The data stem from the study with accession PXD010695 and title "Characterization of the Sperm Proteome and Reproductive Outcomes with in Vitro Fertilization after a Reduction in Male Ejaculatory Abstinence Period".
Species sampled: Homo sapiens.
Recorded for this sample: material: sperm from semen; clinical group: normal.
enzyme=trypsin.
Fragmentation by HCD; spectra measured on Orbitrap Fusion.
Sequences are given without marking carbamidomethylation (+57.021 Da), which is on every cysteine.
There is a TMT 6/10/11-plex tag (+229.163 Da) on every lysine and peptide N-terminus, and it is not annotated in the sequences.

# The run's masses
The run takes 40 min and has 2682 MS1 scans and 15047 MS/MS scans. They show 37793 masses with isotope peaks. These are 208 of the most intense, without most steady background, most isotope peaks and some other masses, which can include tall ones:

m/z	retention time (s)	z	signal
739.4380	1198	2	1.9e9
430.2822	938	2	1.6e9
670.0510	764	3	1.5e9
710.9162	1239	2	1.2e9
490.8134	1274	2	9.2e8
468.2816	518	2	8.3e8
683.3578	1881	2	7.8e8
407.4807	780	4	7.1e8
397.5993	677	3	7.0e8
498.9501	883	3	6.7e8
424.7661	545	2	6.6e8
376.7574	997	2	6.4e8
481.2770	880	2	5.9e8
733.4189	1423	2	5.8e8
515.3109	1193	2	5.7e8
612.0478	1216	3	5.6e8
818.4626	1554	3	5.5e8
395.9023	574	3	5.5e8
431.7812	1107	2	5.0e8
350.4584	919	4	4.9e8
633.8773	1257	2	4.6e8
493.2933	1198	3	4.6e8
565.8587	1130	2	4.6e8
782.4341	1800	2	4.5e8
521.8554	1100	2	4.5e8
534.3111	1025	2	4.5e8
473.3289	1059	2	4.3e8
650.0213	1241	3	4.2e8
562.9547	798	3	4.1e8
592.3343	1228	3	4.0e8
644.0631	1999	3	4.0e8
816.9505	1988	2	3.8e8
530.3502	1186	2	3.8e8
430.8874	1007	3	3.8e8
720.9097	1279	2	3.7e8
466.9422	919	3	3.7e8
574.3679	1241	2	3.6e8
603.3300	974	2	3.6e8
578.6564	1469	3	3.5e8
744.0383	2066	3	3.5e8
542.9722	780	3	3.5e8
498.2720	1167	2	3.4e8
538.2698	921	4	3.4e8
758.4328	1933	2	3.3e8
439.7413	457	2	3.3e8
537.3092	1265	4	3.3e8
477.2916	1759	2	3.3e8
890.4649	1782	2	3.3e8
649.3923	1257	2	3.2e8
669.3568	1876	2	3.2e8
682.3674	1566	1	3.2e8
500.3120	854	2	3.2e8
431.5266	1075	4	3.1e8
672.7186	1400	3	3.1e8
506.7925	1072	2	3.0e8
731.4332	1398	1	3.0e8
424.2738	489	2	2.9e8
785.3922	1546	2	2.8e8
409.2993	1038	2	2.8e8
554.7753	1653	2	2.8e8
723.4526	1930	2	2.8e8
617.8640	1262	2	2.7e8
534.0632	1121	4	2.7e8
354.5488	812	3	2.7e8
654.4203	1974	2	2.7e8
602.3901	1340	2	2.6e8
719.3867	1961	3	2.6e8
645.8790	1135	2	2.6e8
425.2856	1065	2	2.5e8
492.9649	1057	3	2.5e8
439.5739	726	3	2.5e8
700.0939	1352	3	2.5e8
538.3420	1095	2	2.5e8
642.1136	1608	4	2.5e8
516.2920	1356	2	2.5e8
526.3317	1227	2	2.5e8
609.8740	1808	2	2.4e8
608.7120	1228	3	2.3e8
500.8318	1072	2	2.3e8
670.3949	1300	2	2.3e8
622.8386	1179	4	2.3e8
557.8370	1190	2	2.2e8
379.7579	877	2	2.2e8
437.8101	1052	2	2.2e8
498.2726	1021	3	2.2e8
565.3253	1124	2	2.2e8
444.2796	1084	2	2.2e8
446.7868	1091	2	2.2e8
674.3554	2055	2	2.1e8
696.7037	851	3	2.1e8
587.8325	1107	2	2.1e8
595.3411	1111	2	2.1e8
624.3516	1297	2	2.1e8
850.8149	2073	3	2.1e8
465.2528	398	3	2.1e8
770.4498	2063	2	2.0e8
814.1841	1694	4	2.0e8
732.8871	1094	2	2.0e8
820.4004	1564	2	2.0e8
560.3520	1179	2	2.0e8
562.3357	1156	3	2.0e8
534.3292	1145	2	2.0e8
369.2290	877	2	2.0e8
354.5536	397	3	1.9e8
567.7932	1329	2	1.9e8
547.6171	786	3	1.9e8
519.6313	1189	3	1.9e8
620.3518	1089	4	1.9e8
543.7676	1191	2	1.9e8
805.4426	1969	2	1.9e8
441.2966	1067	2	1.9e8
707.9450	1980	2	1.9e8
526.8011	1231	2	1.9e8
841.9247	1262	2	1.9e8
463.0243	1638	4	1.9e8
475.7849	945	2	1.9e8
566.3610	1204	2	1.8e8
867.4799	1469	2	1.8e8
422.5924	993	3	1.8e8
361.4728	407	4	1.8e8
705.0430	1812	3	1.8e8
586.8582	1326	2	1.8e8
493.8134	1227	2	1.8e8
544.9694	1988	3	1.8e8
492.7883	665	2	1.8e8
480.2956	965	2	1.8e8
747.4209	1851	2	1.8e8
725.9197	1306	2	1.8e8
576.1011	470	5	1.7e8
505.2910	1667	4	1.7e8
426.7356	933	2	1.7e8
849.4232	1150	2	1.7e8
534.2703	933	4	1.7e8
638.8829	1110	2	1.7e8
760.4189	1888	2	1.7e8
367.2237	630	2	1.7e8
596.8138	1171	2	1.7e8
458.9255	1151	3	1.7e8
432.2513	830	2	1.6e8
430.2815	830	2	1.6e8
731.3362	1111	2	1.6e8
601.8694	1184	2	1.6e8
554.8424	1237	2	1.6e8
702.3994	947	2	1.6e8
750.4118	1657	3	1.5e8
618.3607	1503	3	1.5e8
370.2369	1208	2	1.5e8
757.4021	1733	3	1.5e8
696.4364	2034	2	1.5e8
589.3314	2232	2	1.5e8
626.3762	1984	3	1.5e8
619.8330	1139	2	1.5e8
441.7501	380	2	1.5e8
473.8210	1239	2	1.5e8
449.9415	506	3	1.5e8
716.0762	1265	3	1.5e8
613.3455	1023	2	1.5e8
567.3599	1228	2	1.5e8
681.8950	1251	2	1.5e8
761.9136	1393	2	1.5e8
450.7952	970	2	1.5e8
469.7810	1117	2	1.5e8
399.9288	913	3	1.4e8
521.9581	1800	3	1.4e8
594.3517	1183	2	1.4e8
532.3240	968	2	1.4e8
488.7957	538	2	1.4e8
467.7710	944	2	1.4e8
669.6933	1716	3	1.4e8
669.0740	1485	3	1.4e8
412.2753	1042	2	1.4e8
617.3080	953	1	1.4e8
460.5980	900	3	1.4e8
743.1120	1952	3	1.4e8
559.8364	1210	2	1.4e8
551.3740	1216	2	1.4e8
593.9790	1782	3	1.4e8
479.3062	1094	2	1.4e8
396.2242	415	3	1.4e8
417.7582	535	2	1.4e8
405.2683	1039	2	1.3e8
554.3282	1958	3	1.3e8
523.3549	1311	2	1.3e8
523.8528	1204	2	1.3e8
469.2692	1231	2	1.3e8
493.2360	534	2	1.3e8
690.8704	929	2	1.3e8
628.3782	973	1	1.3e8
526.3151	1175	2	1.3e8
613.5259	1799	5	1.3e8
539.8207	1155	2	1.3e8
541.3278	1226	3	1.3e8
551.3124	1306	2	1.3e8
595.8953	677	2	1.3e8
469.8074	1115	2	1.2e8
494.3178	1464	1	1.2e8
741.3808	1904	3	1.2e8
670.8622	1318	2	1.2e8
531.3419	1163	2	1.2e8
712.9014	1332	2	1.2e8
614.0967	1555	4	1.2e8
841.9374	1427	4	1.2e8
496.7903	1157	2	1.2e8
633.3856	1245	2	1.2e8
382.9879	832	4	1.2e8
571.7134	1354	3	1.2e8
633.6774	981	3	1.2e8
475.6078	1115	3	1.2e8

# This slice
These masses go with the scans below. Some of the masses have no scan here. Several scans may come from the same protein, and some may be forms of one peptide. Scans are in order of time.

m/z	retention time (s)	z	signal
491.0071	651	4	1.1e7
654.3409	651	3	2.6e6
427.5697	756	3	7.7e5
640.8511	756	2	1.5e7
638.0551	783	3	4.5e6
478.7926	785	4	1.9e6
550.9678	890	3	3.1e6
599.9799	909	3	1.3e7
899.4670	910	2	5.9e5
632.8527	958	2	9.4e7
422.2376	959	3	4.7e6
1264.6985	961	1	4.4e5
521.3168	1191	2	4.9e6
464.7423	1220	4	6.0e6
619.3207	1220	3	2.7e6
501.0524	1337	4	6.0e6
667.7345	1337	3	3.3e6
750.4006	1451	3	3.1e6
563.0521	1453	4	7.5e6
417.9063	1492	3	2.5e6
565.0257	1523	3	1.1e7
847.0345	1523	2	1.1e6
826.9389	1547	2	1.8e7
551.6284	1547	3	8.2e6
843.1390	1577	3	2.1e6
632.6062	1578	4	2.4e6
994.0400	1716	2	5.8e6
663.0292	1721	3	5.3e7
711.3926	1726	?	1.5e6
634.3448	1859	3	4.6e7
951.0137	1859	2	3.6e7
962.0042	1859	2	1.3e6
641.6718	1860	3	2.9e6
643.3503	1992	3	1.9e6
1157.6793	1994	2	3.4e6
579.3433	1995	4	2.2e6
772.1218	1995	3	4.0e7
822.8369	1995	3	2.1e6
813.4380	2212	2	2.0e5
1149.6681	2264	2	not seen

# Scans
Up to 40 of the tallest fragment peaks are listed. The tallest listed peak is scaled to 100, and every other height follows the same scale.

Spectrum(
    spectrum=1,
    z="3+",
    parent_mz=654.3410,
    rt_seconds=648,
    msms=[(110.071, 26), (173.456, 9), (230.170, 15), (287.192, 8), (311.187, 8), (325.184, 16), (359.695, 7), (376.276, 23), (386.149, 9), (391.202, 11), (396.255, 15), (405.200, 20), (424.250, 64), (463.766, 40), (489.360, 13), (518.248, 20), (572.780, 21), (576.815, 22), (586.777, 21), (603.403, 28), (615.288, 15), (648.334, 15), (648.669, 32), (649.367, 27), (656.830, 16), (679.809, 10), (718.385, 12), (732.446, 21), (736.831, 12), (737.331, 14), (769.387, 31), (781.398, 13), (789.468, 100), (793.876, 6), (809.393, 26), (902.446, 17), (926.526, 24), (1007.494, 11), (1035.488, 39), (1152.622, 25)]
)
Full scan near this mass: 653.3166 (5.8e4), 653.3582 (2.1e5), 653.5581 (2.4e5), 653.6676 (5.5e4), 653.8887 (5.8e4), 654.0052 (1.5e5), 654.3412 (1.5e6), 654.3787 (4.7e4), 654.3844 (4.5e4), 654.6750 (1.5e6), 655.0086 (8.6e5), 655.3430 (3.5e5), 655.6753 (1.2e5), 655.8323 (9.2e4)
Match: GHPQCPEHGENLK [confident]
Peak assignments: y5 at 789.468 | b2 at 424.250 | y6²⁺ at 463.766 | b7 at 1035.488 | prec-NH3³⁺ at 648.669 | y11²⁺ at 769.387 | y3 at 603.403 | b4 at 649.367 | imm. H at 110.071 | b5 at 809.393 | y8 at 1152.622 | y6 at 926.526 | y1 at 376.276 | y8²⁺ at 576.815 | b8²⁺ at 586.777 | y4 at 732.446 | b5²⁺ at 405.200 | b7²⁺ at 518.248 | b4²⁺ at 325.184 | y9²⁺ at 656.830 | prec-H2O³⁺ at 648.334 | a2 at 396.255 | b9²⁺ at 615.288 | tag ion at 230.170 | b11²⁺ 13C at 737.331 | y2 at 489.360 | a5 at 781.398 | b11²⁺ at 736.831 | a7 at 1007.494 | b10²⁺ at 679.809 | PQC internal at 386.149 | b1 at 287.192

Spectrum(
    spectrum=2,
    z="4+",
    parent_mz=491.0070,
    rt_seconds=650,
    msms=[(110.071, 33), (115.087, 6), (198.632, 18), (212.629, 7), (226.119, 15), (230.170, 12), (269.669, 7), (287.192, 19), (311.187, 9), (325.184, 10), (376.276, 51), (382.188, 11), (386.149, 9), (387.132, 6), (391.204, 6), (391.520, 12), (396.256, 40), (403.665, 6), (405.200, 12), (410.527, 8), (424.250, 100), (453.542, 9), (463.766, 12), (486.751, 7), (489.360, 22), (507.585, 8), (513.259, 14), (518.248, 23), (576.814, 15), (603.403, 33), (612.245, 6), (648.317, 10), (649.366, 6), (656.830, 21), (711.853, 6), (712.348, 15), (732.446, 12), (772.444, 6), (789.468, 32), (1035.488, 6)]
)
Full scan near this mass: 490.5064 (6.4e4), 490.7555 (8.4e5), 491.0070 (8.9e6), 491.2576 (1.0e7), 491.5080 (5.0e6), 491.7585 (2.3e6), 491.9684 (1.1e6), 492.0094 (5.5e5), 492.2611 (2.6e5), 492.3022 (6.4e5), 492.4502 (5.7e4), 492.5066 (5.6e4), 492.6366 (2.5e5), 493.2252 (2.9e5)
The same neutral mass as scan 1, at another charge and at about the same time. The peaks in common include scan 1's y1, y2, y3, y4, y5, y6²⁺, y8²⁺ and y9²⁺.
Match: GHPQCPEHGENLK [confident]
Peak assignments: b2 at 424.250 | y1 at 376.276 | a2 at 396.256 | y3 at 603.403 | imm. H at 110.071 | y5 at 789.468 | b7²⁺ at 518.248 | y2 at 489.360 | y9²⁺ at 656.830 | b1 at 287.192 | PQ internal at 226.119 | y10-NH3²⁺ at 712.348 | y8²⁺ at 576.814 | y11³⁺ at 513.259 | b5²⁺ at 405.200 | b8³⁺ at 391.520 | tag ion at 230.170 | y4 at 732.446 | y6²⁺ at 463.766 | y9-NH3²⁺ at 648.317 | b4²⁺ at 325.184 | b10³⁺ at 453.542 | PQC internal at 386.149 | b9³⁺ at 410.527 | b2²⁺ at 212.629 | prec-NH3⁴⁺ at 486.751 | b7 at 1035.488 | PQCPE internal at 612.245 | b4 at 649.366 | CPE internal at 387.132 | y5-NH3 at 772.444 | y10-H2O²⁺ at 711.853

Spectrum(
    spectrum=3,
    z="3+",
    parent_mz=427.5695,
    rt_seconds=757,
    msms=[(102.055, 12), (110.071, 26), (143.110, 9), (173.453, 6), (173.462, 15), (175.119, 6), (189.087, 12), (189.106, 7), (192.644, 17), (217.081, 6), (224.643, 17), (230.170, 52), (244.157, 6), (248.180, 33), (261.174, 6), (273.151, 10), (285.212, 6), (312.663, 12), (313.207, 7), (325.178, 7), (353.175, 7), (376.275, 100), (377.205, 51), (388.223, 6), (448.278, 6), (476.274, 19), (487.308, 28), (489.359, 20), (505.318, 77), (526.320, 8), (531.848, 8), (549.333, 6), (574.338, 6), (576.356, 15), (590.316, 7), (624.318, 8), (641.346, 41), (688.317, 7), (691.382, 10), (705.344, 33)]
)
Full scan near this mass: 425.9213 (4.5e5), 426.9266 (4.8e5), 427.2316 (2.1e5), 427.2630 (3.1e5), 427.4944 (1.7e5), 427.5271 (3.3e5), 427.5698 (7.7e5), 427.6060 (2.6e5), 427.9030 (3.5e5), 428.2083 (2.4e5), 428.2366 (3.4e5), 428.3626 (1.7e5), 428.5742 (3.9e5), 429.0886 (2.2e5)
Match: M[+15.9949]VNDAEK [confident]
Peak assignments: y1 at 376.275 | y2 at 505.318 | tag ion at 230.170 | b1 at 377.205 | b4-CH4SO at 641.346 | b4 at 705.344 | y2-H2O at 487.308 | b2 at 476.274 | y3 at 576.356 | imm. E at 102.055 | y4 at 691.382 | b3-CH4SO at 526.320 | b3 at 590.316 | b4-NH3 at 688.317 | a2 at 448.278 | y2-H2O²⁺ at 244.157

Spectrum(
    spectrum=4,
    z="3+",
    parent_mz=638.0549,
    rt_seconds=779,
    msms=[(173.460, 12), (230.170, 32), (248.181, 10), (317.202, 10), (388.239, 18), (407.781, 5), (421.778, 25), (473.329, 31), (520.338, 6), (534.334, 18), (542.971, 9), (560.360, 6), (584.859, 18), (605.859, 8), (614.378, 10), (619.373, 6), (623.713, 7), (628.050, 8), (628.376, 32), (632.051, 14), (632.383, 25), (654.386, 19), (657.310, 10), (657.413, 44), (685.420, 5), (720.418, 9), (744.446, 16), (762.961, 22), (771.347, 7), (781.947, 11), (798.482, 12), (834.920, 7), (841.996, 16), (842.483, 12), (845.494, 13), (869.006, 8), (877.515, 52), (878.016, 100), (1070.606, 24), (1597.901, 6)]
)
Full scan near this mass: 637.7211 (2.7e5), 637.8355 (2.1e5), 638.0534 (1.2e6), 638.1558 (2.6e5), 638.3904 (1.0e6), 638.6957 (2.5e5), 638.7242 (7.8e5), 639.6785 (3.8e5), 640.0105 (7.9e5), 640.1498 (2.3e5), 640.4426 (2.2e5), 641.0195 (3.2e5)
Match: SAPKPQTSPSPK [confident]
Peak assignments: y4 at 657.413 | b8²⁺ at 628.376 | tag ion at 230.170 | y2 at 473.329 | b4²⁺ at 421.778 | prec-NH3³⁺ at 632.383 | y8 at 1070.606 | y10²⁺ at 762.961 | b2 at 388.239 | b6²⁺ at 534.334 | b7²⁺ at 584.859 | y5 at 744.446 | prec-H2O³⁺ at 632.051 | y6 at 845.494 | y11²⁺ at 798.482 | b1 at 317.202 | b10²⁺ at 720.418 | y3 at 560.360 | b8-H2O²⁺ at 619.373

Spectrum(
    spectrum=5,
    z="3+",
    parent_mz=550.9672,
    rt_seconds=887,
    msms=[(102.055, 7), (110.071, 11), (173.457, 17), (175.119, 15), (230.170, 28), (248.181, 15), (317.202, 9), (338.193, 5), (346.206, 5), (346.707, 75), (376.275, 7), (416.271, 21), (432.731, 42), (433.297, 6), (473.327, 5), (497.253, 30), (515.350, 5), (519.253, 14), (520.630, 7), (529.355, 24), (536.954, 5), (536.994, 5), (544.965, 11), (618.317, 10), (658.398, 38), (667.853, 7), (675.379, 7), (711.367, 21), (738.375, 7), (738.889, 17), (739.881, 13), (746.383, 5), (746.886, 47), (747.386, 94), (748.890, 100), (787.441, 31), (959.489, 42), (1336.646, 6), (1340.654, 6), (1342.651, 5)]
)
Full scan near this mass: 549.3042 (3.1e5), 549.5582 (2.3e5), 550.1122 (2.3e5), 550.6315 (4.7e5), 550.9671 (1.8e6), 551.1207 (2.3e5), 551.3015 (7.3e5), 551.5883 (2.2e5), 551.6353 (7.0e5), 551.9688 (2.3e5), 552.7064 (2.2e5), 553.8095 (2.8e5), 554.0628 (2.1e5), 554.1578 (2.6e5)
Match: SVIEEGDCKR [confident]
Peak assignments: y3²⁺ at 346.707 | b7 at 959.489 | y5²⁺ at 432.731 | b4 at 658.398 | b5 at 787.441 | y6²⁺ at 497.253 | tag ion at 230.170 | b3 at 529.355 | b2 at 416.271 | b9²⁺ at 738.889 | y1 at 175.119 | prec-H2O³⁺ at 544.965 | y8²⁺ at 618.317 | b1 at 317.202 | y9²⁺ at 667.853 | imm. E at 102.055 | y3-NH3 at 675.379 | y3-NH3²⁺ at 338.193 | y2-NH3 at 515.350

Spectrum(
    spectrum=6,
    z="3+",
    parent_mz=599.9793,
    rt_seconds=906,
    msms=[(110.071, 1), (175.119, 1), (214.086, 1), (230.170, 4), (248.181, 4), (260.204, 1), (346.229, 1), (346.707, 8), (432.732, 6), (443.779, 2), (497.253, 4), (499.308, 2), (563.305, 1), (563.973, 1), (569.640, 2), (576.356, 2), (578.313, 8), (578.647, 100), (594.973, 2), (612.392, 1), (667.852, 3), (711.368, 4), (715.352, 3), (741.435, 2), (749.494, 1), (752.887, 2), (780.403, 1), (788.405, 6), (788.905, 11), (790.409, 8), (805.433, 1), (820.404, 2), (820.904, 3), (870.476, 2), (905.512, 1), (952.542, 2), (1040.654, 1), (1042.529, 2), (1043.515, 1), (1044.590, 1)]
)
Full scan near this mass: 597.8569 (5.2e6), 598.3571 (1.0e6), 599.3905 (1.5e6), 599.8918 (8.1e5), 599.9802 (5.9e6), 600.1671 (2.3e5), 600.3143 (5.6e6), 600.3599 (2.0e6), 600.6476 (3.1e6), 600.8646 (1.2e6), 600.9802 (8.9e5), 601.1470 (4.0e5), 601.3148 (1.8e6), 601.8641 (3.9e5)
Compared with scan 5, the neutral mass is about 147.04 Da heavier. The peaks in common include that scan's y1, y3²⁺, y5²⁺, y6²⁺ and y9²⁺. Moved by the same mass: that scan's b2 to 563.305 (b3 here), b4 to 805.433 (b5 here).
Match: M[+15.9949]SVIEEGDCKR [confident]
Peak assignments: prec-CH4SO³⁺ at 578.647 | y3²⁺ at 346.707 | y4-NH3 at 790.409 | y5²⁺ at 432.732 | tag ion at 230.170 | y6²⁺ at 497.253 | y10²⁺ at 711.368 | y9²⁺ at 667.852 | b5-CH4SO at 741.435 | b8-CH4SO at 1042.529 | b6-CH4SO at 870.476 | b3-CH4SO at 499.308 | b4-CH4SO at 612.392 | y1 at 175.119 | b5 at 805.433 | b3 at 563.305

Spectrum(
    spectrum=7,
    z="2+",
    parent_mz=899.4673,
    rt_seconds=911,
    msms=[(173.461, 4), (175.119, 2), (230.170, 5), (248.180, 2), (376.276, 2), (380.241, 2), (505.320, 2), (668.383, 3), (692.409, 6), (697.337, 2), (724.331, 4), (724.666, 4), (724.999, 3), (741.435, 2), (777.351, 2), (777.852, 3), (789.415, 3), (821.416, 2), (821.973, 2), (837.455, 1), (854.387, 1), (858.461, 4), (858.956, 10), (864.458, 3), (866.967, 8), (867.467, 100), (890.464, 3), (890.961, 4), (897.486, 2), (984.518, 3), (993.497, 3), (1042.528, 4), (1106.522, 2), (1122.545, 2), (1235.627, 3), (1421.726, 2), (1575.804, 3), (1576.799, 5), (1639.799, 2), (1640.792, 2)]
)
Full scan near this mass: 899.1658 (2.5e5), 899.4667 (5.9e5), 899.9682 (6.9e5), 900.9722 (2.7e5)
Match: M[+15.9949]SVIEEGDCKR [probable]
Peak assignments: prec-CH4SO²⁺ at 867.467 | y3 at 692.409 | tag ion at 230.170 | prec-NH3²⁺ at 890.961 | b8-CH4SO at 1042.528 | y5 at 864.458 | y4-H2O at 789.415 | y8 at 1235.627 | y6 at 993.497 | prec-H2O²⁺ at 890.464 | y10 at 1421.726 | y1 at 175.119 | y7 at 1122.545 | b8 at 1106.522 | b5-CH4SO at 741.435

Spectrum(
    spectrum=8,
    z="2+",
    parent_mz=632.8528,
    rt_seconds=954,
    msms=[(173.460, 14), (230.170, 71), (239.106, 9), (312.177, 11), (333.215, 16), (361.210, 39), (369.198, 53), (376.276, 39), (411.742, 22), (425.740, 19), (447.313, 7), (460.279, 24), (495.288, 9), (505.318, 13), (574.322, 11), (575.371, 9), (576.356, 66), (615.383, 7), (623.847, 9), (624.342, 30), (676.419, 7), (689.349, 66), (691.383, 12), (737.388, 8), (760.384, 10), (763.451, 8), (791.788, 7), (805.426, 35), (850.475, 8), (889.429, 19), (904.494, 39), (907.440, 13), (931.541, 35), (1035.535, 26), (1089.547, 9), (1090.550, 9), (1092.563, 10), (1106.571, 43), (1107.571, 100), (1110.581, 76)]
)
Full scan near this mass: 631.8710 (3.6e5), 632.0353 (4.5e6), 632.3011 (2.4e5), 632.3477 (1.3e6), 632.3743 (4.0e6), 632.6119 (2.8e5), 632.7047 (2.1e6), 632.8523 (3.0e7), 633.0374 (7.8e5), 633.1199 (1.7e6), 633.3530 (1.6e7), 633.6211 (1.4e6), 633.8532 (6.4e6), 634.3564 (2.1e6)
Relative to scan 3, the neutral mass is about 16.00 Da lighter. Recurring here: scan 3's y1, y2, y3 and y4. Moved by the same mass: that scan's b1 to 361.210, b2 to 460.279, b3 to 574.322, b4 to 689.349.
Match: MVNDAEK [confident]
Peak assignments: tag ion at 230.170 | b4 at 689.349 | y3 at 576.356 | y6 at 904.494 | y1 at 376.276 | b1 at 361.210 | y5 at 805.426 | prec-NH3²⁺ at 624.342 | b2 at 460.279 | b6 at 889.429 | a1 at 333.215 | y2 at 505.318 | y4 at 691.383 | b3 at 574.322 | b5 at 760.384 | prec-H2O²⁺ at 623.847

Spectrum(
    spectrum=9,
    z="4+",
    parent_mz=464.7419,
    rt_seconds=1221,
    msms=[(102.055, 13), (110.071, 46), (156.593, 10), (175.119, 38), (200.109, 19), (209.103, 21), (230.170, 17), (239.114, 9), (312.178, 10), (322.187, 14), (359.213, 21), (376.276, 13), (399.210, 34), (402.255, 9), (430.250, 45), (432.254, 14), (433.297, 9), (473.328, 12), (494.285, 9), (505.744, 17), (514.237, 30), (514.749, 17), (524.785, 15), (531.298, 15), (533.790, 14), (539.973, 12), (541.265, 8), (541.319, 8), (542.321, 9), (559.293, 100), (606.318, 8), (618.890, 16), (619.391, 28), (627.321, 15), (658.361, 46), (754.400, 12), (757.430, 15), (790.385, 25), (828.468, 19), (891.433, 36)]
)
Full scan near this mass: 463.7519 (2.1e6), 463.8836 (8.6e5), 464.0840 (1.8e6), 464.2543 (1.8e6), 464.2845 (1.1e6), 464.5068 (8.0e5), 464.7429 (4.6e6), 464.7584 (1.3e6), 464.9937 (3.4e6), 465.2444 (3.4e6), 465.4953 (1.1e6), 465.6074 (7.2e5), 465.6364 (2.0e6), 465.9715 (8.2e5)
Match: EAEVVAHTYLDSHR [confident]
Peak assignments: b3 at 559.293 | imm. H at 110.071 | b4 at 658.361 | b2 at 430.250 | y1 at 175.119 | y7 at 891.433 | y3 at 399.210 | y4 at 514.237 | y6 at 790.385 | b1 at 359.213 | AH internal at 209.103 | y3²⁺ at 200.109 | b6 at 828.468 | tag ion at 230.170 | y8-H2O²⁺ at 505.744 | y8²⁺ at 514.749 | y5 at 627.321 | b8-H2O²⁺ at 524.785 | b5 at 757.430 | a3 at 531.298 | b8²⁺ at 533.790 | imm. E at 102.055 | y2²⁺ at 156.593 | y2 at 312.178 | a2 at 402.255 | HT internal at 239.114 | b9-H2O²⁺ at 606.318 | y9-H2O²⁺ at 541.265

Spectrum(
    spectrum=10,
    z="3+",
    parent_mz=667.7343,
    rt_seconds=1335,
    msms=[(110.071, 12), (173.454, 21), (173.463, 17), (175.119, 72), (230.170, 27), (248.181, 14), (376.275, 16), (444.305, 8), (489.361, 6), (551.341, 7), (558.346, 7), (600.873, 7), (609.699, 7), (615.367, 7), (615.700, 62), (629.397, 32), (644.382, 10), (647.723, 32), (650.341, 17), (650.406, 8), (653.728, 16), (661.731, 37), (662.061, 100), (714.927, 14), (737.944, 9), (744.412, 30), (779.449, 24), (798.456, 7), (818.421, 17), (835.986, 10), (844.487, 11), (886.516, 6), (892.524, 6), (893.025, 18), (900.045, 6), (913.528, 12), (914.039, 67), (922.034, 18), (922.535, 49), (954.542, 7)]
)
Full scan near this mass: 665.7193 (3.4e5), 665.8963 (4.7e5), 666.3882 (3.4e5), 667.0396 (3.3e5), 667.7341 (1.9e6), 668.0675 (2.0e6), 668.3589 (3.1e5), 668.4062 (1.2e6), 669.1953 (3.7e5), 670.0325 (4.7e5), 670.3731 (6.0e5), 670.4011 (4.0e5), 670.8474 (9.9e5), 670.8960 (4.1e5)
Match: GSLAADKVVEEIRR [confident]
Peak assignments: prec-NH3³⁺ at 662.061 | y1 at 175.119 | b13²⁺ at 914.039 | prec-H2O³⁺ at 661.731 | y8²⁺ at 629.397 | b6 at 744.412 | tag ion at 230.170 | b11²⁺ at 779.449 | b10²⁺ at 714.927 | b12²⁺ at 835.986 | y3 at 444.305 | b9²⁺ at 650.406 | b8²⁺ at 600.873 | AADK internal at 615.367 | b4 at 558.346 | b7²⁺ at 551.341

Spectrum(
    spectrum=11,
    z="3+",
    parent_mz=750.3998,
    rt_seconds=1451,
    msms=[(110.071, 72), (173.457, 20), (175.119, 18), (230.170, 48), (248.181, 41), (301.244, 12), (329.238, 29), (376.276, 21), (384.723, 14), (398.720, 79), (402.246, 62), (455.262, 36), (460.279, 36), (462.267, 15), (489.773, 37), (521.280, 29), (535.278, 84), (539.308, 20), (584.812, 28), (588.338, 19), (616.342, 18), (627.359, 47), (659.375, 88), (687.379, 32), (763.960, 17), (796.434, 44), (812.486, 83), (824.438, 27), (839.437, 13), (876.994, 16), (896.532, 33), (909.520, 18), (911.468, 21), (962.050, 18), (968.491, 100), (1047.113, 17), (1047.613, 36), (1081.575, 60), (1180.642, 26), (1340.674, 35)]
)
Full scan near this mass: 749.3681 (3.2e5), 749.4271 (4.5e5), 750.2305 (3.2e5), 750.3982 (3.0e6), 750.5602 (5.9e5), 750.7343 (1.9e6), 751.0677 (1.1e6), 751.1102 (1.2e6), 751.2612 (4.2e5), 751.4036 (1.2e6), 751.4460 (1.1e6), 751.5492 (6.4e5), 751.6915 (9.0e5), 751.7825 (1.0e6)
Match: INMAHLCVIGSHAVN[+0.9840]GVAR [confident]
Peak assignments: y10 at 968.491 | b4 at 659.375 | b7²⁺ at 535.278 | b5²⁺ at 398.720 | imm. H at 110.071 | y4 at 402.246 | y11 at 1081.575 | tag ion at 230.170 | b5 at 796.434 | b6²⁺ at 455.262 | y13 at 1340.674 | y7 at 687.379 | b8²⁺ at 584.812 | y8 at 824.438 | y12 at 1180.642 | y9 at 911.468 | b3 at 588.338 | y6 at 616.342 | b6 at 909.520 | y1 at 175.119

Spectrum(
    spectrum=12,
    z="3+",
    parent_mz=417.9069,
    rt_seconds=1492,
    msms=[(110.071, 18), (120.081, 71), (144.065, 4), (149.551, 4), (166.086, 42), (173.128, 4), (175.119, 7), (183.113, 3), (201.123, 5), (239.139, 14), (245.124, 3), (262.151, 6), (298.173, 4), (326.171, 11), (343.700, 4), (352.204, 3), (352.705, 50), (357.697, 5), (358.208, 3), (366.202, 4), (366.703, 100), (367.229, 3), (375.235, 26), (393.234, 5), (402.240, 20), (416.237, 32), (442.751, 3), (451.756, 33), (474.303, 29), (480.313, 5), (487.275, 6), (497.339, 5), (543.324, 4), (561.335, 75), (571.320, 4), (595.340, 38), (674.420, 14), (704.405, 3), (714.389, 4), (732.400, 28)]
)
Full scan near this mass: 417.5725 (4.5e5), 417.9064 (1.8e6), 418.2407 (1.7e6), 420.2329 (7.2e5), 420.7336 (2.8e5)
Match: HLDHVAALF [confident]
Peak assignments: b4²⁺ at 366.703 | imm. F at 120.081 | y1 at 166.086 | b3 at 595.340 | b6²⁺ at 451.756 | b5²⁺ at 416.237 | b4 at 732.400 | imm. H at 110.071 | b7²⁺ at 487.275 | b4-H2O²⁺ at 357.697 | b2 at 480.313 | b4-H2O at 714.389 | b3²⁺ at 298.173 | b6-H2O²⁺ at 442.751 | b1 at 367.229 | a4 at 704.405

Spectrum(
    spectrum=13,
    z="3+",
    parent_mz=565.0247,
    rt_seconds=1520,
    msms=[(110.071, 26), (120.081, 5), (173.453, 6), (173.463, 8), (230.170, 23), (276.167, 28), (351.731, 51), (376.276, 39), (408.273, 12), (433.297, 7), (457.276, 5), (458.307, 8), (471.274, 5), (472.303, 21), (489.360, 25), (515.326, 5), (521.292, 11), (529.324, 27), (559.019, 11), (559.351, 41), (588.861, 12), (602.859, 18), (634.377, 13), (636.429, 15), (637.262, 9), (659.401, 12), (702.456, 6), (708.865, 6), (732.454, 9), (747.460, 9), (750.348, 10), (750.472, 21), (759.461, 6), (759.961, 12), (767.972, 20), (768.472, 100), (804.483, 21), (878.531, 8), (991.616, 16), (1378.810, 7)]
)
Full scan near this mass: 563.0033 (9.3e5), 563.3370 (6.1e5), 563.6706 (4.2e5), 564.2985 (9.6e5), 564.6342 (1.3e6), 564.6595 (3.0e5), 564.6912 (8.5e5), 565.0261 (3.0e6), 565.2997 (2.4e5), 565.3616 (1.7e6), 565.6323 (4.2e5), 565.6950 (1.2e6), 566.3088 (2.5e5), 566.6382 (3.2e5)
Match: KDLQNFLK [confident]
Peak assignments: b2²⁺ at 351.731 | prec-NH3³⁺ at 559.351 | y1 at 376.276 | b5²⁺ at 529.324 | y2 at 489.360 | tag ion at 230.170 | b4²⁺ at 472.303 | y4 at 750.472 | b6²⁺ at 602.859 | y6 at 991.616 | y3 at 636.429 | b3²⁺ at 408.273 | b7²⁺ at 659.401 | prec-H2O³⁺ at 559.019 | y5 at 878.531 | b2 at 702.456 | imm. F at 120.081

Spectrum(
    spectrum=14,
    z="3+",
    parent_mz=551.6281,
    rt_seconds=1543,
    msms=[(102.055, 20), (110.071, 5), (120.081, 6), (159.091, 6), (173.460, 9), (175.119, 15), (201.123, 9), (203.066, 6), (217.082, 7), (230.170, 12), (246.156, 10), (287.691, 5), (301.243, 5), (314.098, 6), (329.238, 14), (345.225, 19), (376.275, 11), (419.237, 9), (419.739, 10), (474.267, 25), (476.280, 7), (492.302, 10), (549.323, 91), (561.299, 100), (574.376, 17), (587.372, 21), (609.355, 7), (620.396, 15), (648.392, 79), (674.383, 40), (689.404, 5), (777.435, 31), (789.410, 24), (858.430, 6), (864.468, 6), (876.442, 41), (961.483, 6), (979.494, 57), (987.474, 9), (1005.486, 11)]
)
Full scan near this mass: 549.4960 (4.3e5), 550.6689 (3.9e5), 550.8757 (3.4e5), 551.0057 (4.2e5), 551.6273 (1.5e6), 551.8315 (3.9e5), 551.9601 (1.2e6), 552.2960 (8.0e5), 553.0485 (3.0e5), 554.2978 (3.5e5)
Match: VYGVESDLSEVAR [confident]
Peak assignments: y5 at 561.299 | b3 at 549.323 | b4 at 648.392 | b7 at 979.494 | y8 at 876.442 | y6 at 674.383 | b5 at 777.435 | y4 at 474.267 | y7 at 789.410 | imm. E at 102.055 | y3 at 345.225 | y1 at 175.119 | a4 at 620.396 | b1 at 329.238 | tag ion at 230.170 | y9 at 1005.486 | b2 at 492.302 | y2 at 246.156 | y9-H2O at 987.474 | LS internal at 201.123 | ES internal at 217.082 | y8-H2O at 858.430 | SD internal at 203.066 | b7-H2O at 961.483 | b6 at 864.468 | a1 at 301.243

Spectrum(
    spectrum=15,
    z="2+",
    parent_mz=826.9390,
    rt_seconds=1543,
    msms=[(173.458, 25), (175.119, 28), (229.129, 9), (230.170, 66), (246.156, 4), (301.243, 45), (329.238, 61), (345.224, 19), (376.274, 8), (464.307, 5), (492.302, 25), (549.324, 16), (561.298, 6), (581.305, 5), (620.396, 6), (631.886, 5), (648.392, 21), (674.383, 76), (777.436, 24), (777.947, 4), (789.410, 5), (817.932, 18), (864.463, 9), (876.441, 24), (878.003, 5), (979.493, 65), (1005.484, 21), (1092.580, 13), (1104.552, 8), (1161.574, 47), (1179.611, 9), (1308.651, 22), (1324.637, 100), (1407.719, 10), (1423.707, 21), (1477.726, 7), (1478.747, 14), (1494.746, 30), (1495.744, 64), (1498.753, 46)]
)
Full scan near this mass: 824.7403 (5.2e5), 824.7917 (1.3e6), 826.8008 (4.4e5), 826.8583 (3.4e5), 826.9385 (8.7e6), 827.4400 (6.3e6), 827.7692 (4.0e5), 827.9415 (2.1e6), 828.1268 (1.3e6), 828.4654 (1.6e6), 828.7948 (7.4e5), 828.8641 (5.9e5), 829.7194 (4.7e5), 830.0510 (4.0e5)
The same neutral mass as scan 14, in a different charge state and at about the same time. The peaks in common include that scan's y1, y2, y3, y5, y6, y7, y8 and y9.
Match: VYGVESDLSEVAR [confident]
Peak assignments: y12 at 1324.637 | y6 at 674.383 | tag ion at 230.170 | b7 at 979.493 | b1 at 329.238 | y11 at 1161.574 | a1 at 301.243 | y1 at 175.119 | b2 at 492.302 | b5 at 777.436 | y8 at 876.441 | b10 at 1308.651 | b4 at 648.392 | y9 at 1005.484 | y3 at 345.224 | prec-H2O²⁺ at 817.932 | b3 at 549.324 | b12 at 1478.747 | b8 at 1092.580 | b11 at 1407.719 | b9 at 1179.611 | y2-NH3 at 229.129 | b6 at 864.463 | y10 at 1104.552 | a4 at 620.396 | y5 at 561.298 | y7 at 789.410 | a2 at 464.307 | y2 at 246.156

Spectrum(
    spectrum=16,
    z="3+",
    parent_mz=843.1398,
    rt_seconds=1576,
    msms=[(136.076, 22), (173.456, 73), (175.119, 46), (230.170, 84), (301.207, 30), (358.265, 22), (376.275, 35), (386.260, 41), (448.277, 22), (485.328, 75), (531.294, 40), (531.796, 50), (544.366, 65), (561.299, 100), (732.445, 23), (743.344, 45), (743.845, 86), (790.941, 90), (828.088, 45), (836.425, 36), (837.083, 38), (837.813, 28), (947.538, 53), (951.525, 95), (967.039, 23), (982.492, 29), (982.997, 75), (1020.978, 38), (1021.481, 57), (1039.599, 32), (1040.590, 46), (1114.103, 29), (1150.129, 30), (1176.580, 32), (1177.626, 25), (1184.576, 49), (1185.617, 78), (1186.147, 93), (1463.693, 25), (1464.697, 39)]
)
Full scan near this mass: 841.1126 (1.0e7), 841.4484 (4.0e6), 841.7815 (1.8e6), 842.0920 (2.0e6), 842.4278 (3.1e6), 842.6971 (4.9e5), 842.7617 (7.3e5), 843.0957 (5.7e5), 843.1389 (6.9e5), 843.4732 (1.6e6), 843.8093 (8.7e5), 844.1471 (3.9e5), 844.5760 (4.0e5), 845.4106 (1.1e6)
Match: AFFGVVEKEDSQSTPAK [probable]
Peak assignments: b10²⁺ at 790.941 | tag ion at 230.170 | y3 at 544.366 | y7 at 947.538 | y1 at 376.275 | b1 at 301.207 | y16²⁺ at 1114.103 | y14²⁺ at 967.039 | y5 at 732.445 | y1-H2O at 358.265 | b2 at 448.277

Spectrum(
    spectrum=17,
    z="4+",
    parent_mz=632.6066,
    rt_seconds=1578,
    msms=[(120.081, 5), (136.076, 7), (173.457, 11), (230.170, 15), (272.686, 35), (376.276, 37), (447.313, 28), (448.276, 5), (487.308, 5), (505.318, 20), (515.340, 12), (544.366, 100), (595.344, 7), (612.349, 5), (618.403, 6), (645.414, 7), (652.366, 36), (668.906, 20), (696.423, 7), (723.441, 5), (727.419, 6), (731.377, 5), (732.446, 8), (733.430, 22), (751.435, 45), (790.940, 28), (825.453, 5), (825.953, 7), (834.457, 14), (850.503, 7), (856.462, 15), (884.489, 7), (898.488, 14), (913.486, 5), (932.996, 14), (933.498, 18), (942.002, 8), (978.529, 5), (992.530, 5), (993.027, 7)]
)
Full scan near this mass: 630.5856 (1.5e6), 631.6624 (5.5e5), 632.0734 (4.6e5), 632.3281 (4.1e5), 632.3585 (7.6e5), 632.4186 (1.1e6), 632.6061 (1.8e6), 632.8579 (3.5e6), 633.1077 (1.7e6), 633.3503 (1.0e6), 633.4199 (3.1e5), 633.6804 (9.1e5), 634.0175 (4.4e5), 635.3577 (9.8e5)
Same neutral mass as scan 16, in a different charge state and at about the same time. Shared peaks include scan 16's b2, b10²⁺, y1, y3 and y5.
Match: AFFGVVEKEDSQSTPAK [confident]
Peak assignments: y3 at 544.366 | b5 at 751.435 | y1 at 376.276 | b4 at 652.366 | y3²⁺ at 272.686 | y2 at 447.313 | b10²⁺ at 790.940 | b9²⁺ at 733.430 | b8²⁺ at 668.906 | b13-H2O²⁺ 13C at 933.498 | tag ion at 230.170 | b11²⁺ at 834.457 | b13-H2O²⁺ at 932.996 | b12²⁺ at 898.488 | b13²⁺ at 942.002 | y5 at 732.446 | b6 at 850.503 | b3 at 595.344 | b11-H2O²⁺ 13C at 825.953 | b14²⁺ 13C at 993.027 | y4 at 645.414 | b11-H2O²⁺ at 825.453 | EKED internal at 731.377 | imm. F at 120.081 | b2 at 448.276 | a5 at 723.441 | b14²⁺ at 992.530 | EK internal at 487.308

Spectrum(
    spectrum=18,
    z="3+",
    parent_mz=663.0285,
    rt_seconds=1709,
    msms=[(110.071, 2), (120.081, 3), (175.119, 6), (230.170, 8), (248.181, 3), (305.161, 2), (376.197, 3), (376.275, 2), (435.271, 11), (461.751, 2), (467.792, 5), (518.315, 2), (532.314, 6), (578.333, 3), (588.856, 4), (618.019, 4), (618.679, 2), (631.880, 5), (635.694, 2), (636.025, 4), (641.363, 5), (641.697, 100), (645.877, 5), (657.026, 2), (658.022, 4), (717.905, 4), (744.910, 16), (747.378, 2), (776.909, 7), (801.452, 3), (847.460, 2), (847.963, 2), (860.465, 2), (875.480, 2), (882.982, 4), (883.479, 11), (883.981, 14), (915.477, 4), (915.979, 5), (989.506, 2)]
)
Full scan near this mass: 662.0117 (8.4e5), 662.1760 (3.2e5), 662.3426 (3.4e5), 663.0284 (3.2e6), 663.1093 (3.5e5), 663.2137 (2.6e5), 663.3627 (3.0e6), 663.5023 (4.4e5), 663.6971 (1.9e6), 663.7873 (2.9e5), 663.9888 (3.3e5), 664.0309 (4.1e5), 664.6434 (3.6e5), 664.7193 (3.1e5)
Match: AKFEELNM[+15.9949]DLFR [confident]
Peak assignments: prec-CH4SO³⁺ at 641.697 | y3 at 435.271 | tag ion at 230.170 | b9²⁺ at 776.909 | y1 at 175.119 | b5²⁺ at 532.314 | b7²⁺ at 645.877 | b4²⁺ at 467.792 | b6²⁺ at 588.856 | imm. F at 120.081 | prec-H2O³⁺ at 657.026 | y2-NH3 at 305.161 | y8-CH4SO at 989.506 | y6-CH4SO at 747.378 | y7-CH4SO at 860.465

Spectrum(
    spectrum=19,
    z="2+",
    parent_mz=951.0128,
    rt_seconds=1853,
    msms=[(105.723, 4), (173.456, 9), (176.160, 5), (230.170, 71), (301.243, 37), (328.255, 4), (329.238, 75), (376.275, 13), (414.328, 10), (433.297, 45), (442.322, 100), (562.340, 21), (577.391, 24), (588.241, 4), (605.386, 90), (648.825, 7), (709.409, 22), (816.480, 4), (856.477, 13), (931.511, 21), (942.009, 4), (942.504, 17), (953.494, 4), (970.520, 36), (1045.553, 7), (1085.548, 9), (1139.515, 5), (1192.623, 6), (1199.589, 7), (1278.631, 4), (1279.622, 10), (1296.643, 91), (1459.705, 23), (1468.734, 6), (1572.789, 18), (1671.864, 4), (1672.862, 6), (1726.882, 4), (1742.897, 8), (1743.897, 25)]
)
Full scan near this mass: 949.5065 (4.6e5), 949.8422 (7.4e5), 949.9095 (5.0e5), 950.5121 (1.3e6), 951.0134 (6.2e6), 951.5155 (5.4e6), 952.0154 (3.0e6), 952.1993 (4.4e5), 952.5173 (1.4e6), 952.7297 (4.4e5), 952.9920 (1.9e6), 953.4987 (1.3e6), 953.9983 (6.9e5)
Match: VLYPNDNFFEGK [confident]
Peak assignments: b2 at 442.322 | y9 at 1296.643 | b3 at 605.386 | b1 at 329.238 | tag ion at 230.170 | y2 at 433.297 | a1 at 301.243 | y6 at 970.520 | a3 at 577.391 | y10 at 1459.705 | y4 at 709.409 | y3 at 562.340 | b6 at 931.511 | y11 at 1572.789 | prec-NH3²⁺ at 942.504 | y1 at 376.275 | y5 at 856.477 | y9-NH3 at 1279.622 | a2 at 414.328 | y7 at 1085.548 | y9²⁺ at 648.825 | y8 at 1199.589 | b7 at 1045.553 | b8 at 1192.623 | b10 at 1468.734 | prec-H2O²⁺ at 942.009 | y9-H2O at 1278.631 | y6-NH3 at 953.494 | b5 at 816.480 | PNDNF internal at 588.241

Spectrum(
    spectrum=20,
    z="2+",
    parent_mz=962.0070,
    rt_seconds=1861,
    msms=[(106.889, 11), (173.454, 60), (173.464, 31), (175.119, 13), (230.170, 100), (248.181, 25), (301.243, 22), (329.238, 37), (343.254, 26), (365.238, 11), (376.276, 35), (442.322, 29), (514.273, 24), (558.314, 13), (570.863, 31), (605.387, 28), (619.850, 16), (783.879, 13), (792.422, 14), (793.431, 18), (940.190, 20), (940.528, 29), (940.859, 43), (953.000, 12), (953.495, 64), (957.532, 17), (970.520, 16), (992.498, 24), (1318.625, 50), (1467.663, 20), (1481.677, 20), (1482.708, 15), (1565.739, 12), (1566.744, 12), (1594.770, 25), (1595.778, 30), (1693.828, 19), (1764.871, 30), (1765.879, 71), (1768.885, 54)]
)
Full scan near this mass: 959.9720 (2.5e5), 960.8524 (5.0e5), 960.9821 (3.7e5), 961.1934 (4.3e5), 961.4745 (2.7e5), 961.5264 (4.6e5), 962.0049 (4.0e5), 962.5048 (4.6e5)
Match: VLYPNDNFFEGK, carrying a sodium ion in place of a proton (+21.982 Da) at an undetermined site [possible]
Peak assignments: tag ion at 230.170 | b6 at 953.495 | y9 at 1318.625 | b1 at 329.238 | y1 at 376.276 | y11 13C at 1595.778 | b2 at 442.322 | b3 at 605.387 | y11 at 1594.770 | a1 at 301.243 | y10 at 1481.677 | y6 at 970.520 | prec-H2O²⁺ at 953.000

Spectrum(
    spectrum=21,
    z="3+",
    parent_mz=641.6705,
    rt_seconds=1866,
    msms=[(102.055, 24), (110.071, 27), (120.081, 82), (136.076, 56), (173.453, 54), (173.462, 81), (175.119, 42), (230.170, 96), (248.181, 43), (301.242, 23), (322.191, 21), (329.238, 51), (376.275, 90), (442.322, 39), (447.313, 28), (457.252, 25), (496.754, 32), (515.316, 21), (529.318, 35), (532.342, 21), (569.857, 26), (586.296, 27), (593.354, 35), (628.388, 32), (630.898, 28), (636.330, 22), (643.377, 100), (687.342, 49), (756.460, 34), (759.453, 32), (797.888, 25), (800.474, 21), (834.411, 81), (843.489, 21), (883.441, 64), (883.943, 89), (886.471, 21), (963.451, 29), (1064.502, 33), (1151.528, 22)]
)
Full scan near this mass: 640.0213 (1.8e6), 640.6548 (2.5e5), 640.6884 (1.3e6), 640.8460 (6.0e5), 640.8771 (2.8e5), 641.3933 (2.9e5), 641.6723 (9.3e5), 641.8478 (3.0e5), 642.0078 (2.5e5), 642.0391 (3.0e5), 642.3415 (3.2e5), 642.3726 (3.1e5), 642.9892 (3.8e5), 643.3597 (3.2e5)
Match: none found

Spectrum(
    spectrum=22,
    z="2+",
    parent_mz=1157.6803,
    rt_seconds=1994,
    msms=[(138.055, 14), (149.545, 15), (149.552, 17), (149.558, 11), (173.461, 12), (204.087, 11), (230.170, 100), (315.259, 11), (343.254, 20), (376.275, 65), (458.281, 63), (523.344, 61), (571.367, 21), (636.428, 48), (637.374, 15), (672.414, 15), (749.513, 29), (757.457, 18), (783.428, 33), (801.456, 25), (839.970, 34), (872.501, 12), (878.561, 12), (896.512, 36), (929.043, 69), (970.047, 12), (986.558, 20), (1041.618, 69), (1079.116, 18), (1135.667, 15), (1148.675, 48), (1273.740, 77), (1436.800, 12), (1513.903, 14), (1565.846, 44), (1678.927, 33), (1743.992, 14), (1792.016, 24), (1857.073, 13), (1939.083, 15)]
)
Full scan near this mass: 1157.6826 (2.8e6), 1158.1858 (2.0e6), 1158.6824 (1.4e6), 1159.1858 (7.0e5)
Match: LDLTEKDYEILFK [confident]
Peak assignments: tag ion at 230.170 | b7 at 1273.740 | y6 at 1041.618 | y11²⁺ at 929.043 | y1 at 376.275 | b2 at 458.281 | y2 at 523.344 | y3 at 636.428 | prec-H2O²⁺ at 1148.675 | b9 at 1565.846 | b11²⁺ at 896.512 | b10²⁺ at 839.970 | b10 at 1678.927 | b9²⁺ at 783.428 | y4 at 749.513 | b5 at 801.456 | b11 at 1792.016 | b3 at 571.367 | y12²⁺ at 986.558 | b1 at 343.254 | y8²⁺ at 757.457 | b12 at 1939.083 | b7²⁺ at 637.374 | b4 at 672.414 | y10 at 1743.992 | y8 at 1513.903 | y11 at 1857.073 | y5 at 878.561 | y10²⁺ at 872.501 | b8 at 1436.800 | b12²⁺ at 970.047 | a1 at 315.259

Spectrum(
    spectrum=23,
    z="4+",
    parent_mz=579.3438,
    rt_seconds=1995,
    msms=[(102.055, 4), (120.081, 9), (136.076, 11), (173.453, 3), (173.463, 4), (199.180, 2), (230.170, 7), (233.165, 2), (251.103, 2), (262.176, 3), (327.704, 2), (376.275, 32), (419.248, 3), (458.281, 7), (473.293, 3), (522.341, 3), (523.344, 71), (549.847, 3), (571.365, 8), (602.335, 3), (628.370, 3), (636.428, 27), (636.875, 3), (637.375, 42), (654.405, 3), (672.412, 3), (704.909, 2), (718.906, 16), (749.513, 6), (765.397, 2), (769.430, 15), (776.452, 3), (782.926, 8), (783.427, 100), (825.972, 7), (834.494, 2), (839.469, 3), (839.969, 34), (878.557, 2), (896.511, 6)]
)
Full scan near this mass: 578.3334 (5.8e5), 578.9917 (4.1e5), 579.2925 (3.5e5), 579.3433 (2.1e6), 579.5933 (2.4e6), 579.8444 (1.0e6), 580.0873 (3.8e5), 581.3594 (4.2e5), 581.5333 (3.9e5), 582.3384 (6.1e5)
The same neutral mass as scan 22, at another charge and at about the same time. The peaks in common include scan 22's b9²⁺, b10²⁺, b11²⁺, y1, y2, y3, y4 and y5.
Match: LDLTEKDYEILFK [confident]
Peak assignments: b9²⁺ at 783.427 | y2 at 523.344 | b7²⁺ at 637.375 | b10²⁺ at 839.969 | y1 at 376.275 | y3 at 636.428 | b8²⁺ at 718.906 | imm. Y at 136.076 | imm. F at 120.081 | b3 at 571.365 | b2 at 458.281 | tag ion at 230.170 | y4 at 749.513 | b11²⁺ at 896.511 | imm. E at 102.055 | y2²⁺ at 262.176 | EKD internal at 602.335 | b7-H2O²⁺ at 628.370 | b4-H2O at 654.405 | KD internal at 473.293 | b4 at 672.412 | EKDY internal at 765.397 | y5 at 878.557

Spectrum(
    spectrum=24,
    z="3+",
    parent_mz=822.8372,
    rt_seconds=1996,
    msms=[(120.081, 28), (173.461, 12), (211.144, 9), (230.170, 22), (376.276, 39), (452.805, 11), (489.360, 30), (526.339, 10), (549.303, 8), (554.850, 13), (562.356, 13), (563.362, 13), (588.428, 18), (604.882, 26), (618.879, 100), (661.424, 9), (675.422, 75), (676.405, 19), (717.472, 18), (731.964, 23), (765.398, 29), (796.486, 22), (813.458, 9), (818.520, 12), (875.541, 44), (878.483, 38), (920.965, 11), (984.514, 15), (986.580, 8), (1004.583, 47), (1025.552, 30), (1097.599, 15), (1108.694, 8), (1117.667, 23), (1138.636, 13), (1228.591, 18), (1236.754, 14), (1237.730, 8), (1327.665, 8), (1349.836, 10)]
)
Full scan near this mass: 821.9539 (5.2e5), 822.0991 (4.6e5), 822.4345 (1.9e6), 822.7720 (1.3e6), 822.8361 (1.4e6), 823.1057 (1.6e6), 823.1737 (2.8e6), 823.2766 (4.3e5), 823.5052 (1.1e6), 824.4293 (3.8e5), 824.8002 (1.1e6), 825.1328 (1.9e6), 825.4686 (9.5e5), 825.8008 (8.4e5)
Match: KFVAFGQLIEGTEVLK [confident]
Peak assignments: b7²⁺ at 618.879 | b8²⁺ at 675.422 | y7 at 1004.583 | y6 at 875.541 | y1 at 376.276 | y2 at 489.360 | imm. F at 120.081 | b9²⁺ at 731.964 | y8 at 1117.667 | tag ion at 230.170 | b10²⁺ at 796.486 | y4 at 717.472 | y3 at 588.428 | b7 at 1236.754 | b6²⁺ at 554.850 | y5 at 818.520 | b4²⁺ at 452.805 | b5²⁺ at 526.339 | b8 at 1349.836 | y7-H2O at 986.580 | b6 at 1108.694

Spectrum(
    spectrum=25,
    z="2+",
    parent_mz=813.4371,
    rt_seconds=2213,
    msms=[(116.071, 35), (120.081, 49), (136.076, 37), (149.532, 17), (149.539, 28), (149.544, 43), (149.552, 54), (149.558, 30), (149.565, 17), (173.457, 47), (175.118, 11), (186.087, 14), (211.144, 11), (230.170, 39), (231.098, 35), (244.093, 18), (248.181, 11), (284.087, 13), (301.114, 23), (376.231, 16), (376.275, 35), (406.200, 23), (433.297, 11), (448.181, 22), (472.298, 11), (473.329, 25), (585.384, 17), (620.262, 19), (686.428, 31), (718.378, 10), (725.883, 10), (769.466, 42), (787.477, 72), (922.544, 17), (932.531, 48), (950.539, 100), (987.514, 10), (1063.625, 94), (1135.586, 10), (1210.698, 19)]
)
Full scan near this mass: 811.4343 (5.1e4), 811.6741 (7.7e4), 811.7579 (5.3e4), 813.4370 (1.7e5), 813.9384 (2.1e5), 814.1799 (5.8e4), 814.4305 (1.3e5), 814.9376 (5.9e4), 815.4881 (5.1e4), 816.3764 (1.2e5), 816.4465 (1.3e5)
Match: LELTTYLFGQDP [confident]
Peak assignments: b6 at 950.539 | b7 at 1063.625 | b5 at 787.477 | imm. F at 120.081 | b6-H2O at 932.531 | b5-H2O at 769.466 | tag ion at 230.170 | imm. Y at 136.076 | y1 at 116.071 | y2 at 231.098 | b4 at 686.428 | GQD internal at 301.114 | FGQD internal at 448.181 | b8 at 1210.698 | QD internal at 244.093 | b3 at 585.384 | a6 at 922.544 | GQ internal at 186.087 | b2 at 472.298

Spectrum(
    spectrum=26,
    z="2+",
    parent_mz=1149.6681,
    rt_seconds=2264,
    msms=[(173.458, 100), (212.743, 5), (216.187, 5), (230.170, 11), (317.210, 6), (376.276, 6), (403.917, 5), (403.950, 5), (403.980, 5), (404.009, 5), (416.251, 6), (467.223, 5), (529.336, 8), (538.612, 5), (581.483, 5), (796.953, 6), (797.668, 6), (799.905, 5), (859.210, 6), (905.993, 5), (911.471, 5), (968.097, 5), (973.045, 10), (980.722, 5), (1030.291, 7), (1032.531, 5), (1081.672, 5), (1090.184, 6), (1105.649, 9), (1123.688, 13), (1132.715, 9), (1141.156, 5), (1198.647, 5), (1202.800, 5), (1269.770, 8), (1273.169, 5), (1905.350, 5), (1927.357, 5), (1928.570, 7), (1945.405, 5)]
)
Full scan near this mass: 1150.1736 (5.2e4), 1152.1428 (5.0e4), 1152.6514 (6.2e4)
Match: none found

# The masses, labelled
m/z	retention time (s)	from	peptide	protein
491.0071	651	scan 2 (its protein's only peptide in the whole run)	GHPQCPEHGENLK	TRIM69 (rests on one peptide)
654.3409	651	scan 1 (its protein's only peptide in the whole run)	GHPQCPEHGENLK	TRIM69 (rests on one peptide)
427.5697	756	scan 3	M[+15.9949]VNDAEK	HSPA5
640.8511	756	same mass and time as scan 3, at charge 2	M[+15.9949]VNDAEK	HSPA5
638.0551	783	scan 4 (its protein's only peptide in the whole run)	SAPKPQTSPSPK	CAP1 (rests on one peptide)
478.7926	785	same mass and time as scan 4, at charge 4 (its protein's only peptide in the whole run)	SAPKPQTSPSPK	CAP1 (rests on one peptide)
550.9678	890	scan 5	SVIEEGDCKR	PYGB
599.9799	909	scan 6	M[+15.9949]SVIEEGDCKR	PYGB
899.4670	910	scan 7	M[+15.9949]SVIEEGDCKR	PYGB
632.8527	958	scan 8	MVNDAEK	HSPA5
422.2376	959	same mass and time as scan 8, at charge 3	MVNDAEK	HSPA5
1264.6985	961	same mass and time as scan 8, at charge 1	MVNDAEK	HSPA5
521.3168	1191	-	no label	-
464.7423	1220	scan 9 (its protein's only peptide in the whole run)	EAEVVAHTYLDSHR	CFAP161 (rests on one peptide)
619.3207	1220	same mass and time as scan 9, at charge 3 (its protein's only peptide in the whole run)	EAEVVAHTYLDSHR	CFAP161 (rests on one peptide)
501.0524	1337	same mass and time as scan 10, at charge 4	GSLAADKVVEEIRR	HSD17B4
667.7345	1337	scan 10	GSLAADKVVEEIRR	HSD17B4
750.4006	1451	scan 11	INMAHLCVIGSHAVN[+0.9840]GVAR	PYGB
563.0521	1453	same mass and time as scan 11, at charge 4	INMAHLCVIGSHAVN[+0.9840]GVAR	PYGB
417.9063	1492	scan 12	HLDHVAALF	PYGB
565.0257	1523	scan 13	KDLQNFLK	S100A9
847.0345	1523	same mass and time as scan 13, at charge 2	KDLQNFLK	S100A9
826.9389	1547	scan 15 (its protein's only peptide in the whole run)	VYGVESDLSEVAR	MVD (rests on one peptide)
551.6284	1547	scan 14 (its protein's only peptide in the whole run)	VYGVESDLSEVAR	MVD (rests on one peptide)
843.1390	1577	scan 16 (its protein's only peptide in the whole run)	AFFGVVEKEDSQSTPAK	BCL2L14 (rests on one peptide)
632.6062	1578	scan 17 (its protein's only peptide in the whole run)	AFFGVVEKEDSQSTPAK	BCL2L14 (rests on one peptide)
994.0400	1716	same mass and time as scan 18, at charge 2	AKFEELNM[+15.9949]DLFR	HSPA5
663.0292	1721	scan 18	AKFEELNM[+15.9949]DLFR	HSPA5
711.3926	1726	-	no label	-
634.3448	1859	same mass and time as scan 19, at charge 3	VLYPNDNFFEGK	PYGB (or a close relative)
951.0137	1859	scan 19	VLYPNDNFFEGK	PYGB (or a close relative)
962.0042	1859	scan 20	VLYPNDNFFEGK + a sodium ion in place of a proton (+21.982 Da) (site open) (only a guess)	PYGB (or a close relative), if the peptide is right
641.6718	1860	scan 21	no label	-
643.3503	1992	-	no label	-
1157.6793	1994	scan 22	LDLTEKDYEILFK	GGH
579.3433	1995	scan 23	LDLTEKDYEILFK	GGH
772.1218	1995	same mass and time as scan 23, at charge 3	LDLTEKDYEILFK	GGH
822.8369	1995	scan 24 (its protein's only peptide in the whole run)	KFVAFGQLIEGTEVLK	PPIL6 (rests on one peptide)
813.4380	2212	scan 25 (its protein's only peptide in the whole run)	LELTTYLFGQDP	SIGMAR1 (rests on one peptide)
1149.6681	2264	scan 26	no label	-

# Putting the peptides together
- Scans 3, 8 and 18: 2 peptides of Endoplasmic reticulum chaperone BiP (HSPA5, P11021). These scans cover residues 325-336 and 541-547 of its 654 residues.
- Scans 5, 6, 7, 11, 12 and 19: 5 peptides of Glycogen phosphorylase, brain form (PYGB, P11216). These scans cover residues 279-290, 411-419 and 429-458 of its 843 residues. 1 of the peptides could also come from a close relative. Scan 20 may belong here too.